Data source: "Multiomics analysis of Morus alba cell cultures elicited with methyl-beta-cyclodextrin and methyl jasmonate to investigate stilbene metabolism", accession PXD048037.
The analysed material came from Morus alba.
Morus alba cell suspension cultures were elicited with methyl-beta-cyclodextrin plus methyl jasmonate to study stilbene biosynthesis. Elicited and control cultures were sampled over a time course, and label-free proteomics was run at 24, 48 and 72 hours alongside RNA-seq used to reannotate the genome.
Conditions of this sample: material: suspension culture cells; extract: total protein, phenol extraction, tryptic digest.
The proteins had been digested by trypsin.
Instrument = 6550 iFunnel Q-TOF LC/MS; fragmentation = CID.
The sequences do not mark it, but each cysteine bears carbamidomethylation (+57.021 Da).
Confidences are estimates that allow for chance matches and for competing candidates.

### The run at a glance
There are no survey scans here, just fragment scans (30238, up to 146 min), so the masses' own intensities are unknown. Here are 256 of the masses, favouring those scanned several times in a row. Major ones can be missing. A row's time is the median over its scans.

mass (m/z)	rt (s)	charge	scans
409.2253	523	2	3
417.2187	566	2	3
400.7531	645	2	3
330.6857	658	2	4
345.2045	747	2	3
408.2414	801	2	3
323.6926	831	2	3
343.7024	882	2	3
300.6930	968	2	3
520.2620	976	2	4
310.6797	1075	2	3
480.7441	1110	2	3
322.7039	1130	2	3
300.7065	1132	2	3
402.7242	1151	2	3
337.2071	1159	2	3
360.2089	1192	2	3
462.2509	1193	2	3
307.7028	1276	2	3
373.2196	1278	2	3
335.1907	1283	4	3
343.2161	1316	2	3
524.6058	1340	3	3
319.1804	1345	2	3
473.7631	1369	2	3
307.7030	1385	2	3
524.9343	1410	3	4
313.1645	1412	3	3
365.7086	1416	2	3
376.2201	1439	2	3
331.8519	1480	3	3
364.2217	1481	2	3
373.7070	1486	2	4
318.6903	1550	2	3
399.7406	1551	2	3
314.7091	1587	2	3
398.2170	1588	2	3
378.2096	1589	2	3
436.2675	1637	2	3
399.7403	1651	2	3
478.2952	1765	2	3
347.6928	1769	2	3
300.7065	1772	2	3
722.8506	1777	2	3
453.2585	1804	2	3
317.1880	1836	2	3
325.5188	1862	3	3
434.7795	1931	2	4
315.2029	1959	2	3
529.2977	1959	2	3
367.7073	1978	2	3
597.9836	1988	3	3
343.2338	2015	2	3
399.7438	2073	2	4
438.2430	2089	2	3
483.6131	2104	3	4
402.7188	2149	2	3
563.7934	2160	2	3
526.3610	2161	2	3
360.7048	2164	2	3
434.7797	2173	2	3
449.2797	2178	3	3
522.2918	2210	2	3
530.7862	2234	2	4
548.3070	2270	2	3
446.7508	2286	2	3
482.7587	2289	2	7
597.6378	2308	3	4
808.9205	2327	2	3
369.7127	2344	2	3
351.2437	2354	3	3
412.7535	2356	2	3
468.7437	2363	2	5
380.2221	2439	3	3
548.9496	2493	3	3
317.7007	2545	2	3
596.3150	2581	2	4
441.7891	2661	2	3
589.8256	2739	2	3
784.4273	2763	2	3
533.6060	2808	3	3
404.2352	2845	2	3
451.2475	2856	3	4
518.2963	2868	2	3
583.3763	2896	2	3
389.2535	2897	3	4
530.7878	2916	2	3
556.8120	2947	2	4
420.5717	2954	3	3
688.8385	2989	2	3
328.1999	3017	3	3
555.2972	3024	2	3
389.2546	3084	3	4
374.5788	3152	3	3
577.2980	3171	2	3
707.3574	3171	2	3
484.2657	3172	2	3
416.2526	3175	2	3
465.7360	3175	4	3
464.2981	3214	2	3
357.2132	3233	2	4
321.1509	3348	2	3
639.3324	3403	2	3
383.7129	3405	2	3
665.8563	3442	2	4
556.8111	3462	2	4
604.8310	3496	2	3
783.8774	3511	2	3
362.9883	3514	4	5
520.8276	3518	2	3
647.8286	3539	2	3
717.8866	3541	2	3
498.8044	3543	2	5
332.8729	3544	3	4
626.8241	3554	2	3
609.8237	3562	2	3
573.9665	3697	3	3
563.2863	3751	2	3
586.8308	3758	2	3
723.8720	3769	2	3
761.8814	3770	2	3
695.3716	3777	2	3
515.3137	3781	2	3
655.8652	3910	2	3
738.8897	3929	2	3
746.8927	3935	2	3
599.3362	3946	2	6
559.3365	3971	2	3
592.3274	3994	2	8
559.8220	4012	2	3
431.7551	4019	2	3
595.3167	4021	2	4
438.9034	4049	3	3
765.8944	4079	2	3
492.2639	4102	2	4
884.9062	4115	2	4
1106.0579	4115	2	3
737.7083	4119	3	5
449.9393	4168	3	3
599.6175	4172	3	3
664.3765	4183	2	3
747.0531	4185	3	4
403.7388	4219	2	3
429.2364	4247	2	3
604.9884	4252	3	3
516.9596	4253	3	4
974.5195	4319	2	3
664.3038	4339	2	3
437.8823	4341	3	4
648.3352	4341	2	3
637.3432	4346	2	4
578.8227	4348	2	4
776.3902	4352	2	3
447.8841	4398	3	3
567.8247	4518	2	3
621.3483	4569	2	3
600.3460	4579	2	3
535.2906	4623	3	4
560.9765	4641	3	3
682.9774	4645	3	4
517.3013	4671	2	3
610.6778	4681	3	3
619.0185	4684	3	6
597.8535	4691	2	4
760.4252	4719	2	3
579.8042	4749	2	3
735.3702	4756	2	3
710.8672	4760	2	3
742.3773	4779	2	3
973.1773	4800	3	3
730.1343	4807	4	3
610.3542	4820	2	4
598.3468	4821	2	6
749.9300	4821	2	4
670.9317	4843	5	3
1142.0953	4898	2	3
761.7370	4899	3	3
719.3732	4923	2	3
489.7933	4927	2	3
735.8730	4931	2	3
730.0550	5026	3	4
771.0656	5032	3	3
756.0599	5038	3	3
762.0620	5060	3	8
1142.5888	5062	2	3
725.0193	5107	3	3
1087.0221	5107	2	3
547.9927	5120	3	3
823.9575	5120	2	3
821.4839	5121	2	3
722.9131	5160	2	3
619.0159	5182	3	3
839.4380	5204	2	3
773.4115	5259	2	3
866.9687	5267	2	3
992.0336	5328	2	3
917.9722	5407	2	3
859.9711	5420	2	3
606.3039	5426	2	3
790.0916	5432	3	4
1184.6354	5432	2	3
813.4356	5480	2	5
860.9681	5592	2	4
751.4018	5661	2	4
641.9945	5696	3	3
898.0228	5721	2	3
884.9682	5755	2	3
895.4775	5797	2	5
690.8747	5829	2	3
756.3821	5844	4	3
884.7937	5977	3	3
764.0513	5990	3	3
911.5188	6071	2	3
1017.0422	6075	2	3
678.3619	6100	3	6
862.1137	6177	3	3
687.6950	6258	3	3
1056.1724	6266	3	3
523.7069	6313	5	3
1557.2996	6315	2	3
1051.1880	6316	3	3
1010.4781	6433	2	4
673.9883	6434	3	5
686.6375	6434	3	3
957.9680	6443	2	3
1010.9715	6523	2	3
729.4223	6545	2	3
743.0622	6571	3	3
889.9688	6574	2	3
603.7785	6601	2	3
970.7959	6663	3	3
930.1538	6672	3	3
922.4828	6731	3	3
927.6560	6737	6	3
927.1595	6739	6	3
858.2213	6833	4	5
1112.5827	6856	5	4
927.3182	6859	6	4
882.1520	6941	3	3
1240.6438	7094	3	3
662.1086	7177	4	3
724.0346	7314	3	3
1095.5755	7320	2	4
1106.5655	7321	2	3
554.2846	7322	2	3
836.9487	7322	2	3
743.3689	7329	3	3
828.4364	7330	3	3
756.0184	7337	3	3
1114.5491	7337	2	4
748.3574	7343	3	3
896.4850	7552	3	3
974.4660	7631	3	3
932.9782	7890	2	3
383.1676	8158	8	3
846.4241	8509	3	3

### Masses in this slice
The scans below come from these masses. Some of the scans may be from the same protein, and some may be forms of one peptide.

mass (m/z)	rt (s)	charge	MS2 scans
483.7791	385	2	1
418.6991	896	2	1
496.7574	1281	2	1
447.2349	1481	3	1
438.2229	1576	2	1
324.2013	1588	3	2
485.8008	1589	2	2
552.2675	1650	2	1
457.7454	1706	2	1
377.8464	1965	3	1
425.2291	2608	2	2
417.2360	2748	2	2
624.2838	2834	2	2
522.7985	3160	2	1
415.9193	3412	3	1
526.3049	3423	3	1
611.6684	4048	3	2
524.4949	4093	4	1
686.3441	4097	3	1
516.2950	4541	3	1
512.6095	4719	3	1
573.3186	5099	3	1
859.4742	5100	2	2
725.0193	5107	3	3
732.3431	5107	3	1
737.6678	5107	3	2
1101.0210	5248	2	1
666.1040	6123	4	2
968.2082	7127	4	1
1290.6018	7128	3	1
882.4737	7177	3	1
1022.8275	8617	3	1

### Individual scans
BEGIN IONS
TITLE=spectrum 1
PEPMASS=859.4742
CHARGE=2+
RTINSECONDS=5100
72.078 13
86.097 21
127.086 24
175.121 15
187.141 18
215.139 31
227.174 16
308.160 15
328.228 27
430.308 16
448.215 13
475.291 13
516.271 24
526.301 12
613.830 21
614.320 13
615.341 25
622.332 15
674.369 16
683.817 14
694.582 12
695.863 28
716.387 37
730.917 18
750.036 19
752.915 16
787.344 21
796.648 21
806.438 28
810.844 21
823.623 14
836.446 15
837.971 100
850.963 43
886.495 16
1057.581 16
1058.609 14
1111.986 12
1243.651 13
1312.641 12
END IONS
Peaks accounted for: 86.097 -> Imm-L/I; 175.121 -> y(1)+; 187.141 -> a(2)+; 215.139 -> b(2)+; 227.174 -> internal LL; 328.228 -> b(3)+; 475.291 -> b(4)+; 516.271 -> y(4)+; 615.341 -> y(5)+; 622.332 -> y(11)++; 695.863 -> y(12)++; 716.387 -> y(6)+; 850.963 -> parent-NH3++; 886.495 -> y(8)+; 1057.581 -> y(9)+; 1243.651 -> y(11)+
Plausible peptides:
#1 TLLFGEK(carb)AVTVFGHR (probable)

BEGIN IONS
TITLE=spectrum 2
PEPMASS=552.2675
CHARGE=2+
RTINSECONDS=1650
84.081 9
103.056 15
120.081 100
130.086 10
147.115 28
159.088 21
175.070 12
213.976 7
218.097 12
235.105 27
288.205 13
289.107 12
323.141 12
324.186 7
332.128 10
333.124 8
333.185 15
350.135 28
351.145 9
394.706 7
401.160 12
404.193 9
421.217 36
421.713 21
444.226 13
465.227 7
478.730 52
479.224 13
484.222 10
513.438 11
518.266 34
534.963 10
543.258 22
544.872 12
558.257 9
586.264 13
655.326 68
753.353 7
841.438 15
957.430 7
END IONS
Peaks accounted for: 84.081 -> Imm-K-NH3; 120.081 -> Imm-F; 130.086 -> y(1)-NH3+; 147.115 -> y(1)+; 235.105 -> a(2)+; 332.128 -> b(3)-H2O+; 350.135 -> b(3)+; 421.217 -> y(7)++; 444.226 -> y(3)-NH3+; 478.730 -> y(8)++; 479.224 -> b(8)++; 518.266 -> y(4)+; 543.258 -> parent-H2O++; 586.264 -> b(5)+; 655.326 -> y(5)+; 841.438 -> y(7)+; 957.430 -> b(8)+
Plausible peptides:
#1 FDSVHGQWK (secure)

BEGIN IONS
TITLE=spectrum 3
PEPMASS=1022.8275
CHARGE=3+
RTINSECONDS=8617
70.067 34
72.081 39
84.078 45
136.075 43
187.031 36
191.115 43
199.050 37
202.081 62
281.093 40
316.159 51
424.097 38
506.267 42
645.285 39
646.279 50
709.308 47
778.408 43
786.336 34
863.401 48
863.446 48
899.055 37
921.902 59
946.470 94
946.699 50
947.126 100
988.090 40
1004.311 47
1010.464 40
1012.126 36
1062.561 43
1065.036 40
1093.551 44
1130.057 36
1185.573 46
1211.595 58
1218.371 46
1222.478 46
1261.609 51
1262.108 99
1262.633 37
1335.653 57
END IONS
Peaks accounted for: nothing assigned
Plausible peptides: unassigned

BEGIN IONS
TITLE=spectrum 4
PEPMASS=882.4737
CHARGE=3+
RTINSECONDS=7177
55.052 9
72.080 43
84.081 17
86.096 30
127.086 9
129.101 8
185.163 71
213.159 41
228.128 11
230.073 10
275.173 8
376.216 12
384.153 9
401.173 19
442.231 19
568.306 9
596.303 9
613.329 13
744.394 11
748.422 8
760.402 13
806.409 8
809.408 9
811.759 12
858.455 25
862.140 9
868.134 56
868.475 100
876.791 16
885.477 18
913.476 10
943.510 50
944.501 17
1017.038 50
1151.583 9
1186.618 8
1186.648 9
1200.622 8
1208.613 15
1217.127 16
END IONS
Peaks accounted for: 72.080 -> Imm-V; 84.081 -> Imm-K-NH3; 86.096 -> Imm-L/I; 185.163 -> a(2)+; 213.159 -> b(2)+; 275.173 -> y(2)+; 376.216 -> y(3)+; 442.231 -> b(4)+; 596.303 -> b(5)-NH3+; 613.329 -> b(5)+; 744.394 -> y(14)++; 748.422 -> y(7)+; 760.402 -> b(6)+; 811.759 -> y(22)+++; 858.455 -> y(16)++; 876.791 -> parent-NH3+++; 885.477 -> y(8)+; 913.476 -> b(8)-NH3+; 943.510 -> y(18)++; 1017.038 -> y(19)++; 1151.583 -> y(21)-NH3++; 1186.648 -> y(11)+; 1208.613 -> y(22)-NH3++; 1217.127 -> y(22)++
Plausible peptides:
#1 VINDK(carb)FGIVEGLMTTVHSITATQK (uncertain)

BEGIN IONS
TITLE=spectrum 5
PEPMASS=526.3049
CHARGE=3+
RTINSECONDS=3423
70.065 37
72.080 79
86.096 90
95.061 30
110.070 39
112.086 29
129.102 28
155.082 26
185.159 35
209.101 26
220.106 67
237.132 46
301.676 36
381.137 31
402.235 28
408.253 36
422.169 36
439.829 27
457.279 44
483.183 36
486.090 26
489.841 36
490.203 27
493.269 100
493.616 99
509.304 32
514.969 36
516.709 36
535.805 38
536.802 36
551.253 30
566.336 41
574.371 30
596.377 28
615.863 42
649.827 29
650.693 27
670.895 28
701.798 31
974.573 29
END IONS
Peaks accounted for: 70.065 -> Imm-P; 72.080 -> Imm-V; 86.096 -> Imm-L/I; 110.070 -> Imm-H; 112.086 -> Imm-R-NH3; 237.132 -> b(2)+; 457.279 -> b(9)++; 535.805 -> y(9)++; 551.253 -> y(4)+; 670.895 -> y(12)++
Plausible peptides:
#1 VHAAKPPVILDFNR (probable)

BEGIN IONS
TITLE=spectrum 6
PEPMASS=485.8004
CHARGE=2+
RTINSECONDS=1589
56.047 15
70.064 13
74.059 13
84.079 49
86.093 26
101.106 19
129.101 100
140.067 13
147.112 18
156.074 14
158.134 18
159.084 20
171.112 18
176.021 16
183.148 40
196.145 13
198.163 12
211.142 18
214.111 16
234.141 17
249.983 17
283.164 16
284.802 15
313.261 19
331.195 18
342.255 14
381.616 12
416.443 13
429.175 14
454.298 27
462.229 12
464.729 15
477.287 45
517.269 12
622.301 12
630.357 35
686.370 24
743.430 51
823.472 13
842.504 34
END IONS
Peaks accounted for: 70.064 -> Imm-P; 84.079 -> Imm-K-NH3; 101.106 -> a(1)+; 129.101 -> y(1)-H2O+; 147.112 -> y(1)+; 211.142 -> b(2)-NH3+; 234.141 -> y(2)+; 313.261 -> a(3)+; 331.195 -> y(3)+; 477.287 -> parent-NH3++; 517.269 -> y(5)+; 630.357 -> y(6)+; 743.430 -> y(7)+; 842.504 -> y(8)+
Plausible peptides:
#1 KVIIS(fo)APSK (probable)

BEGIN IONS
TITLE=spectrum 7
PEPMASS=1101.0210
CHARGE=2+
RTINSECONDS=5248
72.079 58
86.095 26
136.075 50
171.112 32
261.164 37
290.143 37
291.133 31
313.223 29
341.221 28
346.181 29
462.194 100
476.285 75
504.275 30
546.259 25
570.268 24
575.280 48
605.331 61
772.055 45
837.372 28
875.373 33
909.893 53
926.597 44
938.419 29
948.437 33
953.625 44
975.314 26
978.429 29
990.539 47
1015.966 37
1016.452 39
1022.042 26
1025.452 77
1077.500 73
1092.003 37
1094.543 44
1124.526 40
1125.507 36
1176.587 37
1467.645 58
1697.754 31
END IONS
Peaks accounted for: 72.079 -> Imm-V; 86.095 -> Imm-L/I; 136.075 -> Imm-Y; 171.112 -> b(2)+; 290.143 -> y(2)+; 313.223 -> a(4)+; 341.221 -> b(4)+; 462.194 -> y(4)+; 476.285 -> a(5)+; 504.275 -> b(5)+; 575.280 -> y(5)+; 605.331 -> b(6)+; 837.372 -> y(7)+; 938.419 -> y(8)+; 978.429 -> b(9)+; 1015.966 -> y(18)++; 1025.452 -> y(9)+; 1077.500 -> b(10)+; 1092.003 -> parent-H2O++; 1124.526 -> y(10)+; 1176.587 -> b(11)+; 1467.645 -> y(13)+; 1697.754 -> y(15)+
Plausible peptides:
#1 GILGYTEEDVVSTDFIGDS(fo)R (probable)

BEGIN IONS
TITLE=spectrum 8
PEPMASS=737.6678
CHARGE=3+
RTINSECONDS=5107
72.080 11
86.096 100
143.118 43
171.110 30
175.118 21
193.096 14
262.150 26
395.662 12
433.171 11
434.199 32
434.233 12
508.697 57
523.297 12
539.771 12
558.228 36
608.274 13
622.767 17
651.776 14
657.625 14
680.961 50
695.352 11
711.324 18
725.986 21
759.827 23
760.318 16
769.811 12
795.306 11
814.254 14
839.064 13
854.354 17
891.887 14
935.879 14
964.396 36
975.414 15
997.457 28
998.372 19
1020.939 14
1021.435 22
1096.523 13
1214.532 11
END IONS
Peaks accounted for: 72.080 -> Imm-V; 86.096 -> Imm-L/I; 143.118 -> a(2)+; 171.110 -> b(2)+; 175.118 -> y(1)+; 262.150 -> y(2)+; 434.199 -> y(4)+; 680.961 -> y(18)+++; 711.324 -> y(13)-H2O++; 795.306 -> y(14)-NH3++; 854.354 -> y(15)++; 935.879 -> y(16)++; 964.396 -> y(17)++; 997.457 -> y(9)+; 998.372 -> b(9)-H2O+; 1020.939 -> y(18)++; 1021.435 -> y(18)++ isotope; 1096.523 -> y(10)+; 1214.532 -> b(11)+
Plausible peptides:
#1 GILGYTEEDVVSTDFIGDSR + a potassium ion in place of a proton (+37.956 Da) (site open) (uncertain)

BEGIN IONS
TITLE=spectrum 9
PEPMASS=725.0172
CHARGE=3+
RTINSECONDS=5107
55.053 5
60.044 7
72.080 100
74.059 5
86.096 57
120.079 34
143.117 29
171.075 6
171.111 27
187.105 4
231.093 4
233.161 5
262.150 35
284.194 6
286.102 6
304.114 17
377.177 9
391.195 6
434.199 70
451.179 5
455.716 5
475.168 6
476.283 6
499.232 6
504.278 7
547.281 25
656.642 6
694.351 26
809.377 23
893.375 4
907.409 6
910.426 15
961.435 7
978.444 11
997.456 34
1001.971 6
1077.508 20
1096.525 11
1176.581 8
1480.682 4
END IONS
Against scan 7, this peptide measures about 28.00 Da lighter. Recurring here: that scan's b(2)+, b(5)+, b(9)+, b(10)+ and b(11)+. Moved by the same mass: that scan's y(2)+ to 262.150, y(4)+ to 434.199, y(5)+ to 547.281, y(7)+ to 809.377, y(8)+ to 910.426.
Peaks accounted for: 60.044 -> Imm-S; 72.080 -> Imm-V; 74.059 -> Imm-T; 86.096 -> Imm-L/I; 120.079 -> Imm-F; 143.117 -> a(2)+; 171.111 -> b(2)+; 262.150 -> y(2)+; 284.194 -> b(3)+; 286.102 -> internal STD-H2O; 304.114 -> internal STD; 377.177 -> y(3)+; 434.199 -> y(4)+; 451.179 -> internal GYTE; 455.716 -> y(8)++; 475.168 -> internal TEED; 476.283 -> a(5)+; 499.232 -> y(9)++; 504.278 -> b(5)+; 547.281 -> y(5)+; 694.351 -> y(6)+; 809.377 -> y(7)+; 910.426 -> y(8)+; 978.444 -> b(9)+; 997.456 -> y(9)+; 1001.971 -> y(18)++; 1077.508 -> b(10)+; 1096.525 -> y(10)+; 1176.581 -> b(11)+
Plausible peptides:
#1 GILGYTEEDVVSTDFIGDSR (secure)

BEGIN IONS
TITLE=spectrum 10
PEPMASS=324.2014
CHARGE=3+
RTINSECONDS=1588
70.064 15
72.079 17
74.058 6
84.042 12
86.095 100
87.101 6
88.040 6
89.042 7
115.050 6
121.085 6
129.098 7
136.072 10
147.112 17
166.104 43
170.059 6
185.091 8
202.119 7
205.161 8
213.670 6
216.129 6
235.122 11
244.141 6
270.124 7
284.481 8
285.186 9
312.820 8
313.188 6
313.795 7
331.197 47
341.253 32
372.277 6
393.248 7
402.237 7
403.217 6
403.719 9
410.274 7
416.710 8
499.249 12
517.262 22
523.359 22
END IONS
Same neutral mass as scan 6, in a different charge state and at about the same time. The peaks in common include that scan's y(1)+, y(3)+ and y(5)+.
Peaks accounted for: 70.064 -> Imm-P; 72.079 -> Imm-V; 86.095 -> Imm-L/I; 147.112 -> y(1)+; 166.104 -> y(3)++; 185.091 -> internal PS; 285.186 -> b(5)++; 313.188 -> y(3)-H2O+; 331.197 -> y(3)+; 341.253 -> b(3)+; 402.237 -> y(4)+; 499.249 -> y(5)-H2O+; 517.262 -> y(5)+
Plausible peptides:
#1 KVIIS(fo)APSK (probable)

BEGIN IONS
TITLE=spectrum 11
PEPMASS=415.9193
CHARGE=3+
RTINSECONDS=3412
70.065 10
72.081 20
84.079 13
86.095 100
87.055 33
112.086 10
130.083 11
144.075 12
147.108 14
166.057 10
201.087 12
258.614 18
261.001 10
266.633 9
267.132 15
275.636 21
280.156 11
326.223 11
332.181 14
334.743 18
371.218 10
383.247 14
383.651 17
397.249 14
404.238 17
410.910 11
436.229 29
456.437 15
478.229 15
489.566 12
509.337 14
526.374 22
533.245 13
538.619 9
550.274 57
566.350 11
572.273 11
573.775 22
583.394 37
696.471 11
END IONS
Peaks accounted for: nothing assigned
Plausible peptides: no reliable match

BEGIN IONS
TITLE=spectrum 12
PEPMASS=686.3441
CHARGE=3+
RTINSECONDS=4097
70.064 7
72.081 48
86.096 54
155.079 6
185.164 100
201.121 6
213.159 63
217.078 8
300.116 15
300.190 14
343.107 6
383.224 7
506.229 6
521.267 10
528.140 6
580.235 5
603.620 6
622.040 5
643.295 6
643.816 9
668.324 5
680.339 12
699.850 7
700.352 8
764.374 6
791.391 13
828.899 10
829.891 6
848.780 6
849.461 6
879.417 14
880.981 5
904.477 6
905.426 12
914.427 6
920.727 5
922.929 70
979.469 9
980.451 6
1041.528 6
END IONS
Peaks accounted for: 72.081 -> Imm-V; 86.096 -> Imm-L/I; 185.164 -> a(2)+; 213.159 -> b(2)+; 300.190 -> b(3)+; 383.224 -> b(4)-H2O+; 506.229 -> y(4)+; 521.267 -> y(9)++; 643.295 -> y(11)++; 680.339 -> parent-H2O+++; 699.850 -> y(12)++; 700.352 -> y(12)++ isotope; 764.374 -> y(13)++; 791.391 -> y(7)+; 828.899 -> y(14)++; 879.417 -> y(15)++; 904.477 -> y(8)+; 914.427 -> y(16)-NH3++; 922.929 -> y(16)++; 979.469 -> y(17)++; 1041.528 -> y(9)+
Plausible peptides:
#1 VLSTEEIDEHLTAISERD (secure)

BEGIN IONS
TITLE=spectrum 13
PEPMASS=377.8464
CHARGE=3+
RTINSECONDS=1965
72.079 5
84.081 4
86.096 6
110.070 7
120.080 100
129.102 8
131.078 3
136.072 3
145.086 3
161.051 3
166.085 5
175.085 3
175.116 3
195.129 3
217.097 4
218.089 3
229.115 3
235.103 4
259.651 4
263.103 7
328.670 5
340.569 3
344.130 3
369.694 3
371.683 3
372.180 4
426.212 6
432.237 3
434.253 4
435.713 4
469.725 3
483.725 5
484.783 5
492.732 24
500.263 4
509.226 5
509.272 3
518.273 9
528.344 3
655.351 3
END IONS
Peaks accounted for: nothing assigned
Plausible peptides: unknown

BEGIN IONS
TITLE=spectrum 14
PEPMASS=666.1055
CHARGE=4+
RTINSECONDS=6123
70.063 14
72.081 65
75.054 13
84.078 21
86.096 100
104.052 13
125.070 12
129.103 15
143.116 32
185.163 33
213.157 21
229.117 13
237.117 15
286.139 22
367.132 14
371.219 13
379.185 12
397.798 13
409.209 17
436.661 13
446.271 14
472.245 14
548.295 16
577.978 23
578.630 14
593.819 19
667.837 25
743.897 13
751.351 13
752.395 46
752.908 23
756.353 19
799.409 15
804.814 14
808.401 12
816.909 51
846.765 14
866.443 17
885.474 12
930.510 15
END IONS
Peaks accounted for: 72.081 -> Imm-V; 86.096 -> Imm-L/I; 104.052 -> Imm-M; 129.103 -> y(1)-H2O+; 185.163 -> a(2)+; 213.157 -> b(2)+; 229.117 -> internal VE; 286.139 -> internal VEG; 409.209 -> b(7)++; 548.295 -> y(5)+; 577.978 -> y(16)+++; 593.819 -> y(11)++; 752.395 -> y(14)++; 799.409 -> b(7)-H2O+; 808.401 -> y(15)-NH3++; 816.909 -> y(15)++; 866.443 -> y(16)++; 885.474 -> y(8)+; 930.510 -> b(8)+
Plausible peptides:
#1 VINDK(carb)FGIVEGLM(ox)TTVHSITATQK (outside chance)

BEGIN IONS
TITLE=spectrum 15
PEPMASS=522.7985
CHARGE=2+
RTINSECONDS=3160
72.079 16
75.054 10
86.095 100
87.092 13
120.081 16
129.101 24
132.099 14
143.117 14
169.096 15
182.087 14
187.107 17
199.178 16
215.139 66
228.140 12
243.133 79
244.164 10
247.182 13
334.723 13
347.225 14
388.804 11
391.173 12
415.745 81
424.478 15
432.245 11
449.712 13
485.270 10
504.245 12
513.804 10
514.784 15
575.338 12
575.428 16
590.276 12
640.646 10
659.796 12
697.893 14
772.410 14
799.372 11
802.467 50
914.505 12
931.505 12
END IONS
Peaks accounted for: 72.079 -> Imm-V; 86.095 -> Imm-L/I; 129.101 -> y(1)-H2O+; 215.139 -> a(2)+; 243.133 -> b(2)+; 347.225 -> y(3)+; 575.338 -> y(5)+; 802.467 -> y(7)+; 931.505 -> y(8)+
Plausible peptides:
#1 LENLDLTVK (probable)

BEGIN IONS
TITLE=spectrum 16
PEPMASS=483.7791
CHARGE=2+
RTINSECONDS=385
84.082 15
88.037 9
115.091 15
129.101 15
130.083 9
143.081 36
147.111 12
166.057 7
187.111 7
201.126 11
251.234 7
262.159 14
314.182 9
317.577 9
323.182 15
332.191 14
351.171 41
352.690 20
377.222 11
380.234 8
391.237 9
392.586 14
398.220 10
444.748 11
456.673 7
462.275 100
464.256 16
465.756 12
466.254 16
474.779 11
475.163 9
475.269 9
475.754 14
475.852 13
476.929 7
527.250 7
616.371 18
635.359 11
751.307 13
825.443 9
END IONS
Peaks accounted for: 84.082 -> Imm-K-NH3; 129.101 -> y(1)-H2O+; 130.083 -> y(1)-NH3+; 143.081 -> b(2)+; 147.111 -> y(1)+; 201.126 -> y(2)-NH3+; 314.182 -> y(4)-H2O+; 323.182 -> a(4)+; 332.191 -> y(4)+; 351.171 -> b(4)+; 377.222 -> y(7)++; 464.256 -> b(5)+; 475.269 -> parent-NH3++; 616.371 -> y(6)+; 635.359 -> b(6)+
Plausible peptides:
#1 AAAHLK(carb)GGAK (probable)

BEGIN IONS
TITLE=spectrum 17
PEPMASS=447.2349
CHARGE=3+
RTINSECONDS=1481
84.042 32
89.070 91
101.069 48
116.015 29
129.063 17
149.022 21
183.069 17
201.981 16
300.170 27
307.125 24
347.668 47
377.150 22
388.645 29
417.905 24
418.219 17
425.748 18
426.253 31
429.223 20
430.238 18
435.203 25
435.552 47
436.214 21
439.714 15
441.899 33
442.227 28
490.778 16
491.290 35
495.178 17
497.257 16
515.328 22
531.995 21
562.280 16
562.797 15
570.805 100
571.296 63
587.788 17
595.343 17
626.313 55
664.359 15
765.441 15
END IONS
Peaks accounted for: 490.778 -> y(8)++; 515.328 -> y(4)+; 562.280 -> y(9)-NH3++; 570.805 -> y(9)++; 626.313 -> y(10)-NH3++
Plausible peptides:
#1 AQCSLQHQVIR (probable)

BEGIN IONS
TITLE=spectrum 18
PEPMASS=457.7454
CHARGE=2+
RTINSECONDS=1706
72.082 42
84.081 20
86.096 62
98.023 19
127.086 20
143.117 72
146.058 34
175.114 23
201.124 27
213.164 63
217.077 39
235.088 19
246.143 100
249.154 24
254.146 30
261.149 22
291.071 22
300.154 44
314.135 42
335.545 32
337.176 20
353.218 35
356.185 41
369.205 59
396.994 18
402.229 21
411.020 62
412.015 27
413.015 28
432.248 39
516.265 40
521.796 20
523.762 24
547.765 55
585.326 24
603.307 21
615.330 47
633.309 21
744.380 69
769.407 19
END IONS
Peaks accounted for: 72.082 -> Imm-V; 143.117 -> a(2)+; 300.154 -> b(3)+; 369.205 -> y(3)+; 516.265 -> y(4)+; 603.307 -> b(6)+; 615.330 -> y(5)+; 744.380 -> y(6)+
Plausible peptides:
#1 AVT(fo)VFGHR (favoured)
#2 (fo)-AVTVFGHR (outside chance)
The fragments leave the site open.

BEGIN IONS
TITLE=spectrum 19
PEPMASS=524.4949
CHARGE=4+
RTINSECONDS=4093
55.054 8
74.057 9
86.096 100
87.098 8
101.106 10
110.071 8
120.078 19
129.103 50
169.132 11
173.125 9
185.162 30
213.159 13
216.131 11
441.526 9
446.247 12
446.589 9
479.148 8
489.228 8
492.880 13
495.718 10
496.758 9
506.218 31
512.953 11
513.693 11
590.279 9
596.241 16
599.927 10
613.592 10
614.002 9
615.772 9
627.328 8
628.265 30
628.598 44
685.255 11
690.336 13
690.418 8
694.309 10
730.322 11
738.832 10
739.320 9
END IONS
Peaks accounted for: 86.096 -> Imm-L/I; 87.098 -> Imm-L/I isotope; 110.071 -> Imm-H; 185.162 -> a(2)+; 213.159 -> b(2)+; 506.218 -> y(4)+; 596.241 -> b(10)++; 628.265 -> y(16)+++; 628.598 -> y(16)+++ isotope; 690.336 -> y(6)+; 694.309 -> b(12)-H2O++; 738.832 -> b(13)++
Plausible peptides:
#1 VLSTEEIDEHLTAISERD + a calcium ion in place of two protons (+37.947 Da) (site open) (uncertain)

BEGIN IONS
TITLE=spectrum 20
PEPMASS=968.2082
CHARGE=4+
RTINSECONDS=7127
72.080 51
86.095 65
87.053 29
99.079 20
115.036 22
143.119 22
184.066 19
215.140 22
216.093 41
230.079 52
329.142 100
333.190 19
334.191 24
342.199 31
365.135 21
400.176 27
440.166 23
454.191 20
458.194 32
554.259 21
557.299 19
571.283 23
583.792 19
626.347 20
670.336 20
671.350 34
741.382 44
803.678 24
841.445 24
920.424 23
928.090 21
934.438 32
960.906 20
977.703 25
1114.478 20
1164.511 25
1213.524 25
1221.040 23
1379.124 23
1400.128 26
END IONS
Peaks accounted for: 72.080 -> Imm-V; 86.095 -> Imm-L/I; 215.140 -> internal IT; 230.079 -> b(2)+; 329.142 -> b(3)+; 333.190 -> y(2)+; 458.194 -> b(4)+; 554.259 -> b(5)-NH3+; 571.283 -> b(5)+; 670.336 -> b(6)+; 741.382 -> b(7)+; 841.445 -> y(7)+; 934.438 -> y(22)+++; 1213.524 -> y(19)-H2O++
Plausible peptides:
#1 NDVELVAVNDPFITTDYMTYM(ox)FK(carb)FDSVHGQWK (outside chance)
#2 NDVELVAVNDPFITTDYM(ox)TYMFK(carb)FDSVHGQWK (outside chance)
The fragments leave the site open.

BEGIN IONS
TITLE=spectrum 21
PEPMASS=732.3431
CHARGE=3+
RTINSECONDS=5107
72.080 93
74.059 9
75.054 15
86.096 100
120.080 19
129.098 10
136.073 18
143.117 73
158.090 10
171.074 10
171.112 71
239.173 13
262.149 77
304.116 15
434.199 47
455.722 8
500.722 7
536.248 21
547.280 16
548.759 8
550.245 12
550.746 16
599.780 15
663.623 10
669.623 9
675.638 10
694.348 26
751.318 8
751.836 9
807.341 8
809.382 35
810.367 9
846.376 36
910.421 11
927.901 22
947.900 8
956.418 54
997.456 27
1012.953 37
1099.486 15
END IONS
Against scan 9, this peptide measures about 21.98 Da heavier. The peaks in common include that scan's y(2)+, y(4)+, y(5)+, y(6)+, y(7)+, y(8)+, y(8)++ and y(9)+. Shifted by that mass, divided by the ion's charge: that scan's b(10)+ to 1099.486, y(18)++ to 1012.953.
Peaks accounted for: 72.080 -> Imm-V; 74.059 -> Imm-T; 86.096 -> Imm-L/I; 120.080 -> Imm-F; 136.073 -> Imm-Y; 143.117 -> a(2)+; 158.090 -> y(1)-NH3+; 171.112 -> b(2)+; 262.149 -> y(2)+; 304.116 -> internal STD; 434.199 -> y(4)+; 455.722 -> y(8)++; 547.280 -> y(5)+; 548.759 -> y(10)++; 675.638 -> y(18)+++; 694.348 -> y(6)+; 809.382 -> y(7)+; 846.376 -> y(15)++; 910.421 -> y(8)+; 927.901 -> y(16)++; 947.900 -> y(17)-NH3++; 956.418 -> y(17)++; 997.456 -> y(9)+; 1012.953 -> y(18)++; 1099.486 -> b(10)+
Plausible peptides:
#1 GILGYTEEDVVSTDFIGDSR with a sodium ion in place of a proton (+21.982 Da) (unlocalised) (probable)

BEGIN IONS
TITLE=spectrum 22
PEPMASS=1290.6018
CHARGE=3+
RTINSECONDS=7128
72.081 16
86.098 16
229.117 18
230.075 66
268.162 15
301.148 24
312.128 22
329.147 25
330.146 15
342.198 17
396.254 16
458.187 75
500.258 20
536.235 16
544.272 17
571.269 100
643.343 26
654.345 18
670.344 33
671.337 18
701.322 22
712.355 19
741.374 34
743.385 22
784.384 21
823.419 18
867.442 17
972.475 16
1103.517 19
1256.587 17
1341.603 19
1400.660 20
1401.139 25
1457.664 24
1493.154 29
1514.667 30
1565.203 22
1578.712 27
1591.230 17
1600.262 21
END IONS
Peaks accounted for: 72.081 -> Imm-V; 86.098 -> Imm-L/I; 229.117 -> internal VE; 230.075 -> b(2)+; 301.148 -> a(3)+; 329.147 -> b(3)+; 342.198 -> internal VEL; 458.187 -> b(4)+; 500.258 -> y(4)-H2O+; 571.269 -> b(5)+; 670.344 -> b(6)+; 741.374 -> b(7)+; 823.419 -> b(8)-NH3+; 1103.517 -> y(9)+; 1401.139 -> y(22)++; 1457.664 -> b(24)++; 1565.203 -> y(25)++
Plausible peptides:
#1 NDVELVAVNDPFITTDYMTYM(ox)FK(carb)FDSVHGQWK (outside chance)
#2 NDVELVAVNDPFITTDYM(ox)TYMFK(carb)FDSVHGQWK (outside chance)
The fragments leave the site open.

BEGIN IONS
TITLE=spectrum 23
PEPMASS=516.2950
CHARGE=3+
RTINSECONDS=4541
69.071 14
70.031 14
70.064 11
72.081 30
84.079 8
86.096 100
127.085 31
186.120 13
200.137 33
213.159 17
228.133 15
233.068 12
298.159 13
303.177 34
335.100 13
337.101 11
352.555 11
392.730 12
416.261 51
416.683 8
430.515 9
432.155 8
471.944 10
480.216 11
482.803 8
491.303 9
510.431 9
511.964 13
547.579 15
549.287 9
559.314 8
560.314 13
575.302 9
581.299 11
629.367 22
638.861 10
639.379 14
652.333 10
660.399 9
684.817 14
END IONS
Peaks accounted for: 72.081 -> Imm-V; 86.096 -> Imm-L/I; 200.137 -> a(2)+; 213.159 -> internal VI; 228.133 -> b(2)+; 303.177 -> y(3)+; 416.261 -> y(4)+; 560.314 -> y(10)++; 629.367 -> y(6)+
Plausible peptides:
#1 NLLSVGYK(carb)NVIGAR (uncertain)

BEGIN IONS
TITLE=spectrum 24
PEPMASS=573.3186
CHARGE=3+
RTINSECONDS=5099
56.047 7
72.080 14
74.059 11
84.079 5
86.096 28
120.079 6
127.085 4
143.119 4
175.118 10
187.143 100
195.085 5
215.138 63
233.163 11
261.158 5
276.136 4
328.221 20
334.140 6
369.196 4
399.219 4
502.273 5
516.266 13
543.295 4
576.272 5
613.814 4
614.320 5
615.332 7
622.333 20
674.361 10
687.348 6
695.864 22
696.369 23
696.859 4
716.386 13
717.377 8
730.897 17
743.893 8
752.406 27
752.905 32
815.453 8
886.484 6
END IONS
Same neutral mass as scan 1, at another charge and at about the same time. Recurring here: that scan's b(3)+, y(1)+, y(4)+, y(5)+, y(6)+, y(8)+, y(11)++ and y(12)++.
Peaks accounted for: 72.080 -> Imm-V; 74.059 -> Imm-T; 86.096 -> Imm-L/I; 120.079 -> Imm-F; 175.118 -> y(1)+; 187.143 -> a(2)+; 215.138 -> b(2)+; 233.163 -> internal LF-CO; 261.158 -> internal LF; 328.221 -> b(3)+; 334.140 -> internal FGE; 369.196 -> y(3)+; 399.219 -> y(7)-H2O++; 516.266 -> y(4)+; 543.295 -> b(10)-H2O++; 613.814 -> y(11)-NH3++; 614.320 -> y(11)-NH3++ isotope; 615.332 -> y(5)+; 622.333 -> y(11)++; 687.348 -> y(12)-NH3++; 695.864 -> y(12)++; 696.369 -> y(12)++ isotope; 716.386 -> y(6)+; 743.893 -> y(13)-NH3++; 752.406 -> y(13)++; 752.905 -> y(13)++ isotope; 815.453 -> y(7)+; 886.484 -> y(8)+
Plausible peptides:
#1 TLLFGEK(carb)AVTVFGHR (probable)

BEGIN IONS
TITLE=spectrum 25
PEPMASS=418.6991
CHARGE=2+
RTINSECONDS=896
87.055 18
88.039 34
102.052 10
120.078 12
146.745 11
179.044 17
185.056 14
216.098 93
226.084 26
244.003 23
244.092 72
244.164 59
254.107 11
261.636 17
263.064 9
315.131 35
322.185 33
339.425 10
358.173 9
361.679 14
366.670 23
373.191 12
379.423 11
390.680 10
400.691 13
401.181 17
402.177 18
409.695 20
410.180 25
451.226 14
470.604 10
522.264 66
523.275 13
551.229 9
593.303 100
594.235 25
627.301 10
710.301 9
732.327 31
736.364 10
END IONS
Peaks accounted for: 87.055 -> a(1)+; 120.078 -> Imm-F; 216.098 -> a(2)+; 226.084 -> b(2)-H2O+; 244.092 -> b(2)+; 261.636 -> y(4)++; 315.131 -> b(3)+; 322.185 -> y(2)+; 361.679 -> y(6)++; 409.695 -> parent-H2O++; 410.180 -> parent-NH3++; 451.226 -> y(3)+; 522.264 -> y(4)+; 593.303 -> y(5)+
Plausible peptides:
#1 NEAAEFR (probable)

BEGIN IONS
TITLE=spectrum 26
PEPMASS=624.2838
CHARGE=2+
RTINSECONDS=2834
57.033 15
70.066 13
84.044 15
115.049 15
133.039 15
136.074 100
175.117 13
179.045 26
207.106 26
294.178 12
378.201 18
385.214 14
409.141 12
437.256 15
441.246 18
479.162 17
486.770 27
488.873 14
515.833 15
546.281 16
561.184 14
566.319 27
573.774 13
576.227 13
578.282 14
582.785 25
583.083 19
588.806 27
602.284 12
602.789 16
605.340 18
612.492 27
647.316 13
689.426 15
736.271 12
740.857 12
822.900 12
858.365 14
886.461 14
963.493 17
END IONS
Peaks accounted for: 84.044 -> Imm-E-H2O; 136.074 -> Imm-Y; 294.178 -> y(2)+; 441.246 -> y(3)+; 736.271 -> b(6)+
Plausible peptides:
#1 YAEDQEAFFK (probable)

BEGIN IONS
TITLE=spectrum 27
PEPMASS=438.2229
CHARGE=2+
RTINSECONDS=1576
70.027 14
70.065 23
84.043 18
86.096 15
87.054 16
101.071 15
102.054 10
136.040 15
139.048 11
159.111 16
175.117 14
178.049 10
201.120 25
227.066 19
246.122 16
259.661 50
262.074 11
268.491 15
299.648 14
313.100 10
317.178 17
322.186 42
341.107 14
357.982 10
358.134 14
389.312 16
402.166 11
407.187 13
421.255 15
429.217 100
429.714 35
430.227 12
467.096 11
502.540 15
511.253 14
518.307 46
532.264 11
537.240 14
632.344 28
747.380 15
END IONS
Peaks accounted for: 70.065 -> Imm-P; 84.043 -> Imm-Q-NH3; 87.054 -> Imm-N; 101.071 -> a(1)+; 175.117 -> y(1)+; 227.066 -> b(2)-NH3+; 259.661 -> y(4)++; 322.186 -> y(2)+; 341.107 -> b(3)-NH3+; 358.134 -> b(3)+; 421.255 -> y(3)+; 429.217 -> parent-H2O++; 429.714 -> parent-NH3++; 518.307 -> y(4)+; 537.240 -> b(5)-NH3+; 632.344 -> y(5)+; 747.380 -> y(6)+
Plausible peptides:
#1 QDNPVFR (secure)

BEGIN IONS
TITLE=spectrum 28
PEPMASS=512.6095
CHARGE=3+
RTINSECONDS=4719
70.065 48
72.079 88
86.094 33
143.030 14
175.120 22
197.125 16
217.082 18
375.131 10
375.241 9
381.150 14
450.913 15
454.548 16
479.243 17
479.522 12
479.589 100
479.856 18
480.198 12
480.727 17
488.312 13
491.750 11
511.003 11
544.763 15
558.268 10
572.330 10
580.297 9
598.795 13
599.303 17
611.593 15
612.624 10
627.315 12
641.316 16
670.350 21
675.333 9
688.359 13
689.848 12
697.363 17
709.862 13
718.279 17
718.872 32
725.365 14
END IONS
Peaks accounted for: 70.065 -> Imm-P; 72.079 -> Imm-V; 86.094 -> Imm-L/I; 175.120 -> y(1)+; 197.125 -> b(2)+; 375.241 -> y(3)+; 479.589 -> y(13)+++; 488.312 -> y(4)+; 670.350 -> y(12)++; 709.862 -> y(13)-H2O++; 718.872 -> y(13)++
Plausible peptides:
#1 VPTVNVSVVDLTVR + a calcium ion in place of two protons (+37.947 Da) (site open) (outside chance)

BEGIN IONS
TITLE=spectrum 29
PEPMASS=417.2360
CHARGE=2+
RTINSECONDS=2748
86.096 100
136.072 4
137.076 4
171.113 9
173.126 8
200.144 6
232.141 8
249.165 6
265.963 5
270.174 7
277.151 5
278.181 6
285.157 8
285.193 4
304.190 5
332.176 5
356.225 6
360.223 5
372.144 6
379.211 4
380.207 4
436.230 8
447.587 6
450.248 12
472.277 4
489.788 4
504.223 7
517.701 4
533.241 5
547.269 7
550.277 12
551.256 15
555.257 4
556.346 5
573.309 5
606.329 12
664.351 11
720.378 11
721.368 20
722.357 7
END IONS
Peaks accounted for: 86.096 -> Imm-L/I; 171.113 -> b(2)+; 232.141 -> y(2)+; 285.157 -> internal GIN; 379.211 -> y(3)+; 436.230 -> y(4)+; 533.241 -> y(5)-NH3+; 550.277 -> y(5)+; 720.378 -> y(7)+
Plausible peptides:
#1 IGINGFGR (secure)

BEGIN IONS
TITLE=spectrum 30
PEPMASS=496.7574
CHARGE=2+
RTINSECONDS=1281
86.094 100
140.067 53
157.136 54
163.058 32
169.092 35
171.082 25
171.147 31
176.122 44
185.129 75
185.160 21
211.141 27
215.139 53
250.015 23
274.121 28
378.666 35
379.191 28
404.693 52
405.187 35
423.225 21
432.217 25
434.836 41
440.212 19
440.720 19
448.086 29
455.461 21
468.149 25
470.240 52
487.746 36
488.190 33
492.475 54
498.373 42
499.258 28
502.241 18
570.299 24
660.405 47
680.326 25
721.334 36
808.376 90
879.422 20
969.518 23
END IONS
Peaks accounted for: 86.094 -> Imm-L/I; 157.136 -> a(2)+; 185.129 -> b(2)+; 404.693 -> y(6)++; 423.225 -> y(3)+; 440.212 -> y(7)++; 487.746 -> parent-H2O++; 570.299 -> b(5)+; 680.326 -> y(5)+; 808.376 -> y(6)+; 879.422 -> y(7)+
Plausible peptides:
#1 LAQEQFEK (probable)

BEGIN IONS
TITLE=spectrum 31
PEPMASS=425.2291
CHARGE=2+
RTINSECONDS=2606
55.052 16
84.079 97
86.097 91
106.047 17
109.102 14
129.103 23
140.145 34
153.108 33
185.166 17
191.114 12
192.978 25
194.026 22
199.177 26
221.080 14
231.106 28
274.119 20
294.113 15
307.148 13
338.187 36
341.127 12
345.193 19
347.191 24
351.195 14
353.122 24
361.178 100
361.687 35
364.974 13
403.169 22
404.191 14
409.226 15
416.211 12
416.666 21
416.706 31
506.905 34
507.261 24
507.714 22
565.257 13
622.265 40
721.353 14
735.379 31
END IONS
Peaks accounted for: nothing assigned
Plausible peptides: unidentified

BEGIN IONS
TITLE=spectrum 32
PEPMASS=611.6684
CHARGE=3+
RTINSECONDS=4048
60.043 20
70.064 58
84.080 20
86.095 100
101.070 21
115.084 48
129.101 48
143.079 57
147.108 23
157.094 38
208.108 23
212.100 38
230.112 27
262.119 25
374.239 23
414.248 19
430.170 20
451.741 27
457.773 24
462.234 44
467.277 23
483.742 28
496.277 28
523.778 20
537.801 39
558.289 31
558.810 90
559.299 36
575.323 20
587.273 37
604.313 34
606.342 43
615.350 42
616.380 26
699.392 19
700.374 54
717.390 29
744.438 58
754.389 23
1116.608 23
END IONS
Peaks accounted for: 70.064 -> Imm-P; 84.080 -> Imm-K-NH3; 86.095 -> Imm-L/I; 143.079 -> b(2)+; 212.100 -> b(3)-H2O+; 230.112 -> b(3)+; 262.119 -> internal FN; 374.239 -> y(4)+; 414.248 -> y(9)-H2O++; 462.234 -> internal SFNI; 558.810 -> y(12)++; 587.273 -> b(6)-NH3+; 604.313 -> b(6)+; 606.342 -> y(13)-H2O++; 615.350 -> y(13)++; 616.380 -> y(6)+; 699.392 -> b(7)-H2O+; 700.374 -> b(7)-NH3+; 717.390 -> b(7)+; 744.438 -> y(8)+; 1116.608 -> y(12)+
Plausible peptides:
#1 AASFNIIPSSTGAAK(carb)AVGK (outside chance)

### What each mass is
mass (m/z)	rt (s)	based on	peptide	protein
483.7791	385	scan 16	AAAHLK(carb)GGAK	Glyceraldehyde-3-phosphate dehydrogenase (W9RTC6)
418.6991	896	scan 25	NEAAEFR	Proteasome subunit alpha type-6 (W9SHH6)
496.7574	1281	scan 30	LAQEQFEK	Pre-mRNA-splicing factor SPF27-like protein (W9RFJ2)
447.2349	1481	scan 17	AQCSLQHQVIR	Pre-mRNA-splicing factor SPF27-like protein (W9RFJ2)
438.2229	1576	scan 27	QDNPVFR	Proteasome subunit alpha type-6 (W9SHH6)
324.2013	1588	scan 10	KVIIS(fo)APSK	Glyceraldehyde-3-phosphate dehydrogenase (W9RTC6)
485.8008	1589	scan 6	KVIIS(fo)APSK	Glyceraldehyde-3-phosphate dehydrogenase (W9RTC6)
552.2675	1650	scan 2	FDSVHGQWK	Glyceraldehyde-3-phosphate dehydrogenase (W9RTC6)
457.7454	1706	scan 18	AVT(fo)VFGHR (site uncertain)	Glyceraldehyde-3-phosphate dehydrogenase (W9RTC6)
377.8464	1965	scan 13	unknown	-
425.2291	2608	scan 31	unknown	-
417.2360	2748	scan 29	IGINGFGR	Glyceraldehyde-3-phosphate dehydrogenase (W9RTC6)
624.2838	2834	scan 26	YAEDQEAFFK	L-ascorbate peroxidase (W9QYX9)
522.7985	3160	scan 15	LENLDLTVK	Pre-mRNA-splicing factor SPF27-like protein (W9RFJ2)
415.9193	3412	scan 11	unknown	-
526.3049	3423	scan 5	VHAAKPPVILDFNR	Pre-mRNA-splicing factor SPF27-like protein (W9RFJ2)
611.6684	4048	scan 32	AASFNIIPSSTGAAK(carb)AVGK (only a guess)	Glyceraldehyde-3-phosphate dehydrogenase (W9RTC6), if the peptide is right
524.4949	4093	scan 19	VLSTEEIDEHLTAISERD and a calcium ion in place of two protons (+37.947 Da), position not fixed by the fragments (only a guess)	Proteasome subunit alpha type-6 (W9SHH6), if the peptide is right
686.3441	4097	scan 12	VLSTEEIDEHLTAISERD	Proteasome subunit alpha type-6 (W9SHH6)
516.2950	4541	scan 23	NLLSVGYK(carb)NVIGAR (only a guess)	14-3-3-like protein B (W9S924), if the peptide is right
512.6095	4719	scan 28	VPTVNVSVVDLTVR with a calcium ion in place of two protons (+37.947 Da); the site is not settled (only a guess)	a variant or close relative of Glyceraldehyde-3-phosphate dehydrogenase (W9RTC6), if the peptide is right
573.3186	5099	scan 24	TLLFGEK(carb)AVTVFGHR	Glyceraldehyde-3-phosphate dehydrogenase (W9RTC6)
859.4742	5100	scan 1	TLLFGEK(carb)AVTVFGHR	Glyceraldehyde-3-phosphate dehydrogenase (W9RTC6)
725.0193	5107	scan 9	GILGYTEEDVVSTDFIGDSR	a variant or close relative of Glyceraldehyde-3-phosphate dehydrogenase (W9RTC6)
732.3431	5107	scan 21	GILGYTEEDVVSTDFIGDSR + a sodium ion in place of a proton (+21.982 Da) (site open)	a variant or close relative of Glyceraldehyde-3-phosphate dehydrogenase (W9RTC6)
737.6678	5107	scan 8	GILGYTEEDVVSTDFIGDSR and a potassium ion in place of a proton (+37.956 Da), position not fixed by the fragments (only a guess)	a variant or close relative of Glyceraldehyde-3-phosphate dehydrogenase (W9RTC6), if the peptide is right
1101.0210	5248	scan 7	GILGYTEEDVVSTDFIGDS(fo)R	a variant or close relative of Glyceraldehyde-3-phosphate dehydrogenase (W9RTC6)
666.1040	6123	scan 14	VINDK(carb)FGIVEGLM(ox)TTVHSITATQK (only a guess)	Glyceraldehyde-3-phosphate dehydrogenase (W9RTC6), if the peptide is right
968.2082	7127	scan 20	NDVELVAVNDPFITTDYMTYM(ox)FK(carb)FDSVHGQWK (only a guess)	Glyceraldehyde-3-phosphate dehydrogenase (W9RTC6), if the peptide is right
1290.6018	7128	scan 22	NDVELVAVNDPFITTDYMTYM(ox)FK(carb)FDSVHGQWK (only a guess)	Glyceraldehyde-3-phosphate dehydrogenase (W9RTC6), if the peptide is right
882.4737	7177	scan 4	VINDK(carb)FGIVEGLMTTVHSITATQK (only a guess)	Glyceraldehyde-3-phosphate dehydrogenase (W9RTC6), if the peptide is right
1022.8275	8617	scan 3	unknown	-

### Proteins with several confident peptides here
- Scans 1, 2, 6, 7, 9, 10, 16, 18, 21, 24 and 29: 7 peptides of Glyceraldehyde-3-phosphate dehydrogenase (L484_006727, W9RTC6, Morus notabilis) or of its close relatives. Scans 4, 8, 14, 20, 22, 28 and 32 may belong here too.
- Scans 5, 15, 17 and 30: 4 peptides of Pre-mRNA-splicing factor SPF27-like protein (L484_017406, W9RFJ2, Morus notabilis). These scans cover residues 96-109, 133-152 and 175-182 of its 239 residues.
- Scans 12, 25 and 27: 3 peptides of Proteasome subunit alpha type-6 (L484_008166, W9SHH6, Morus notabilis). These scans cover residues 149-155 and 275-299 of its 299 residues. Scan 19 may belong here too.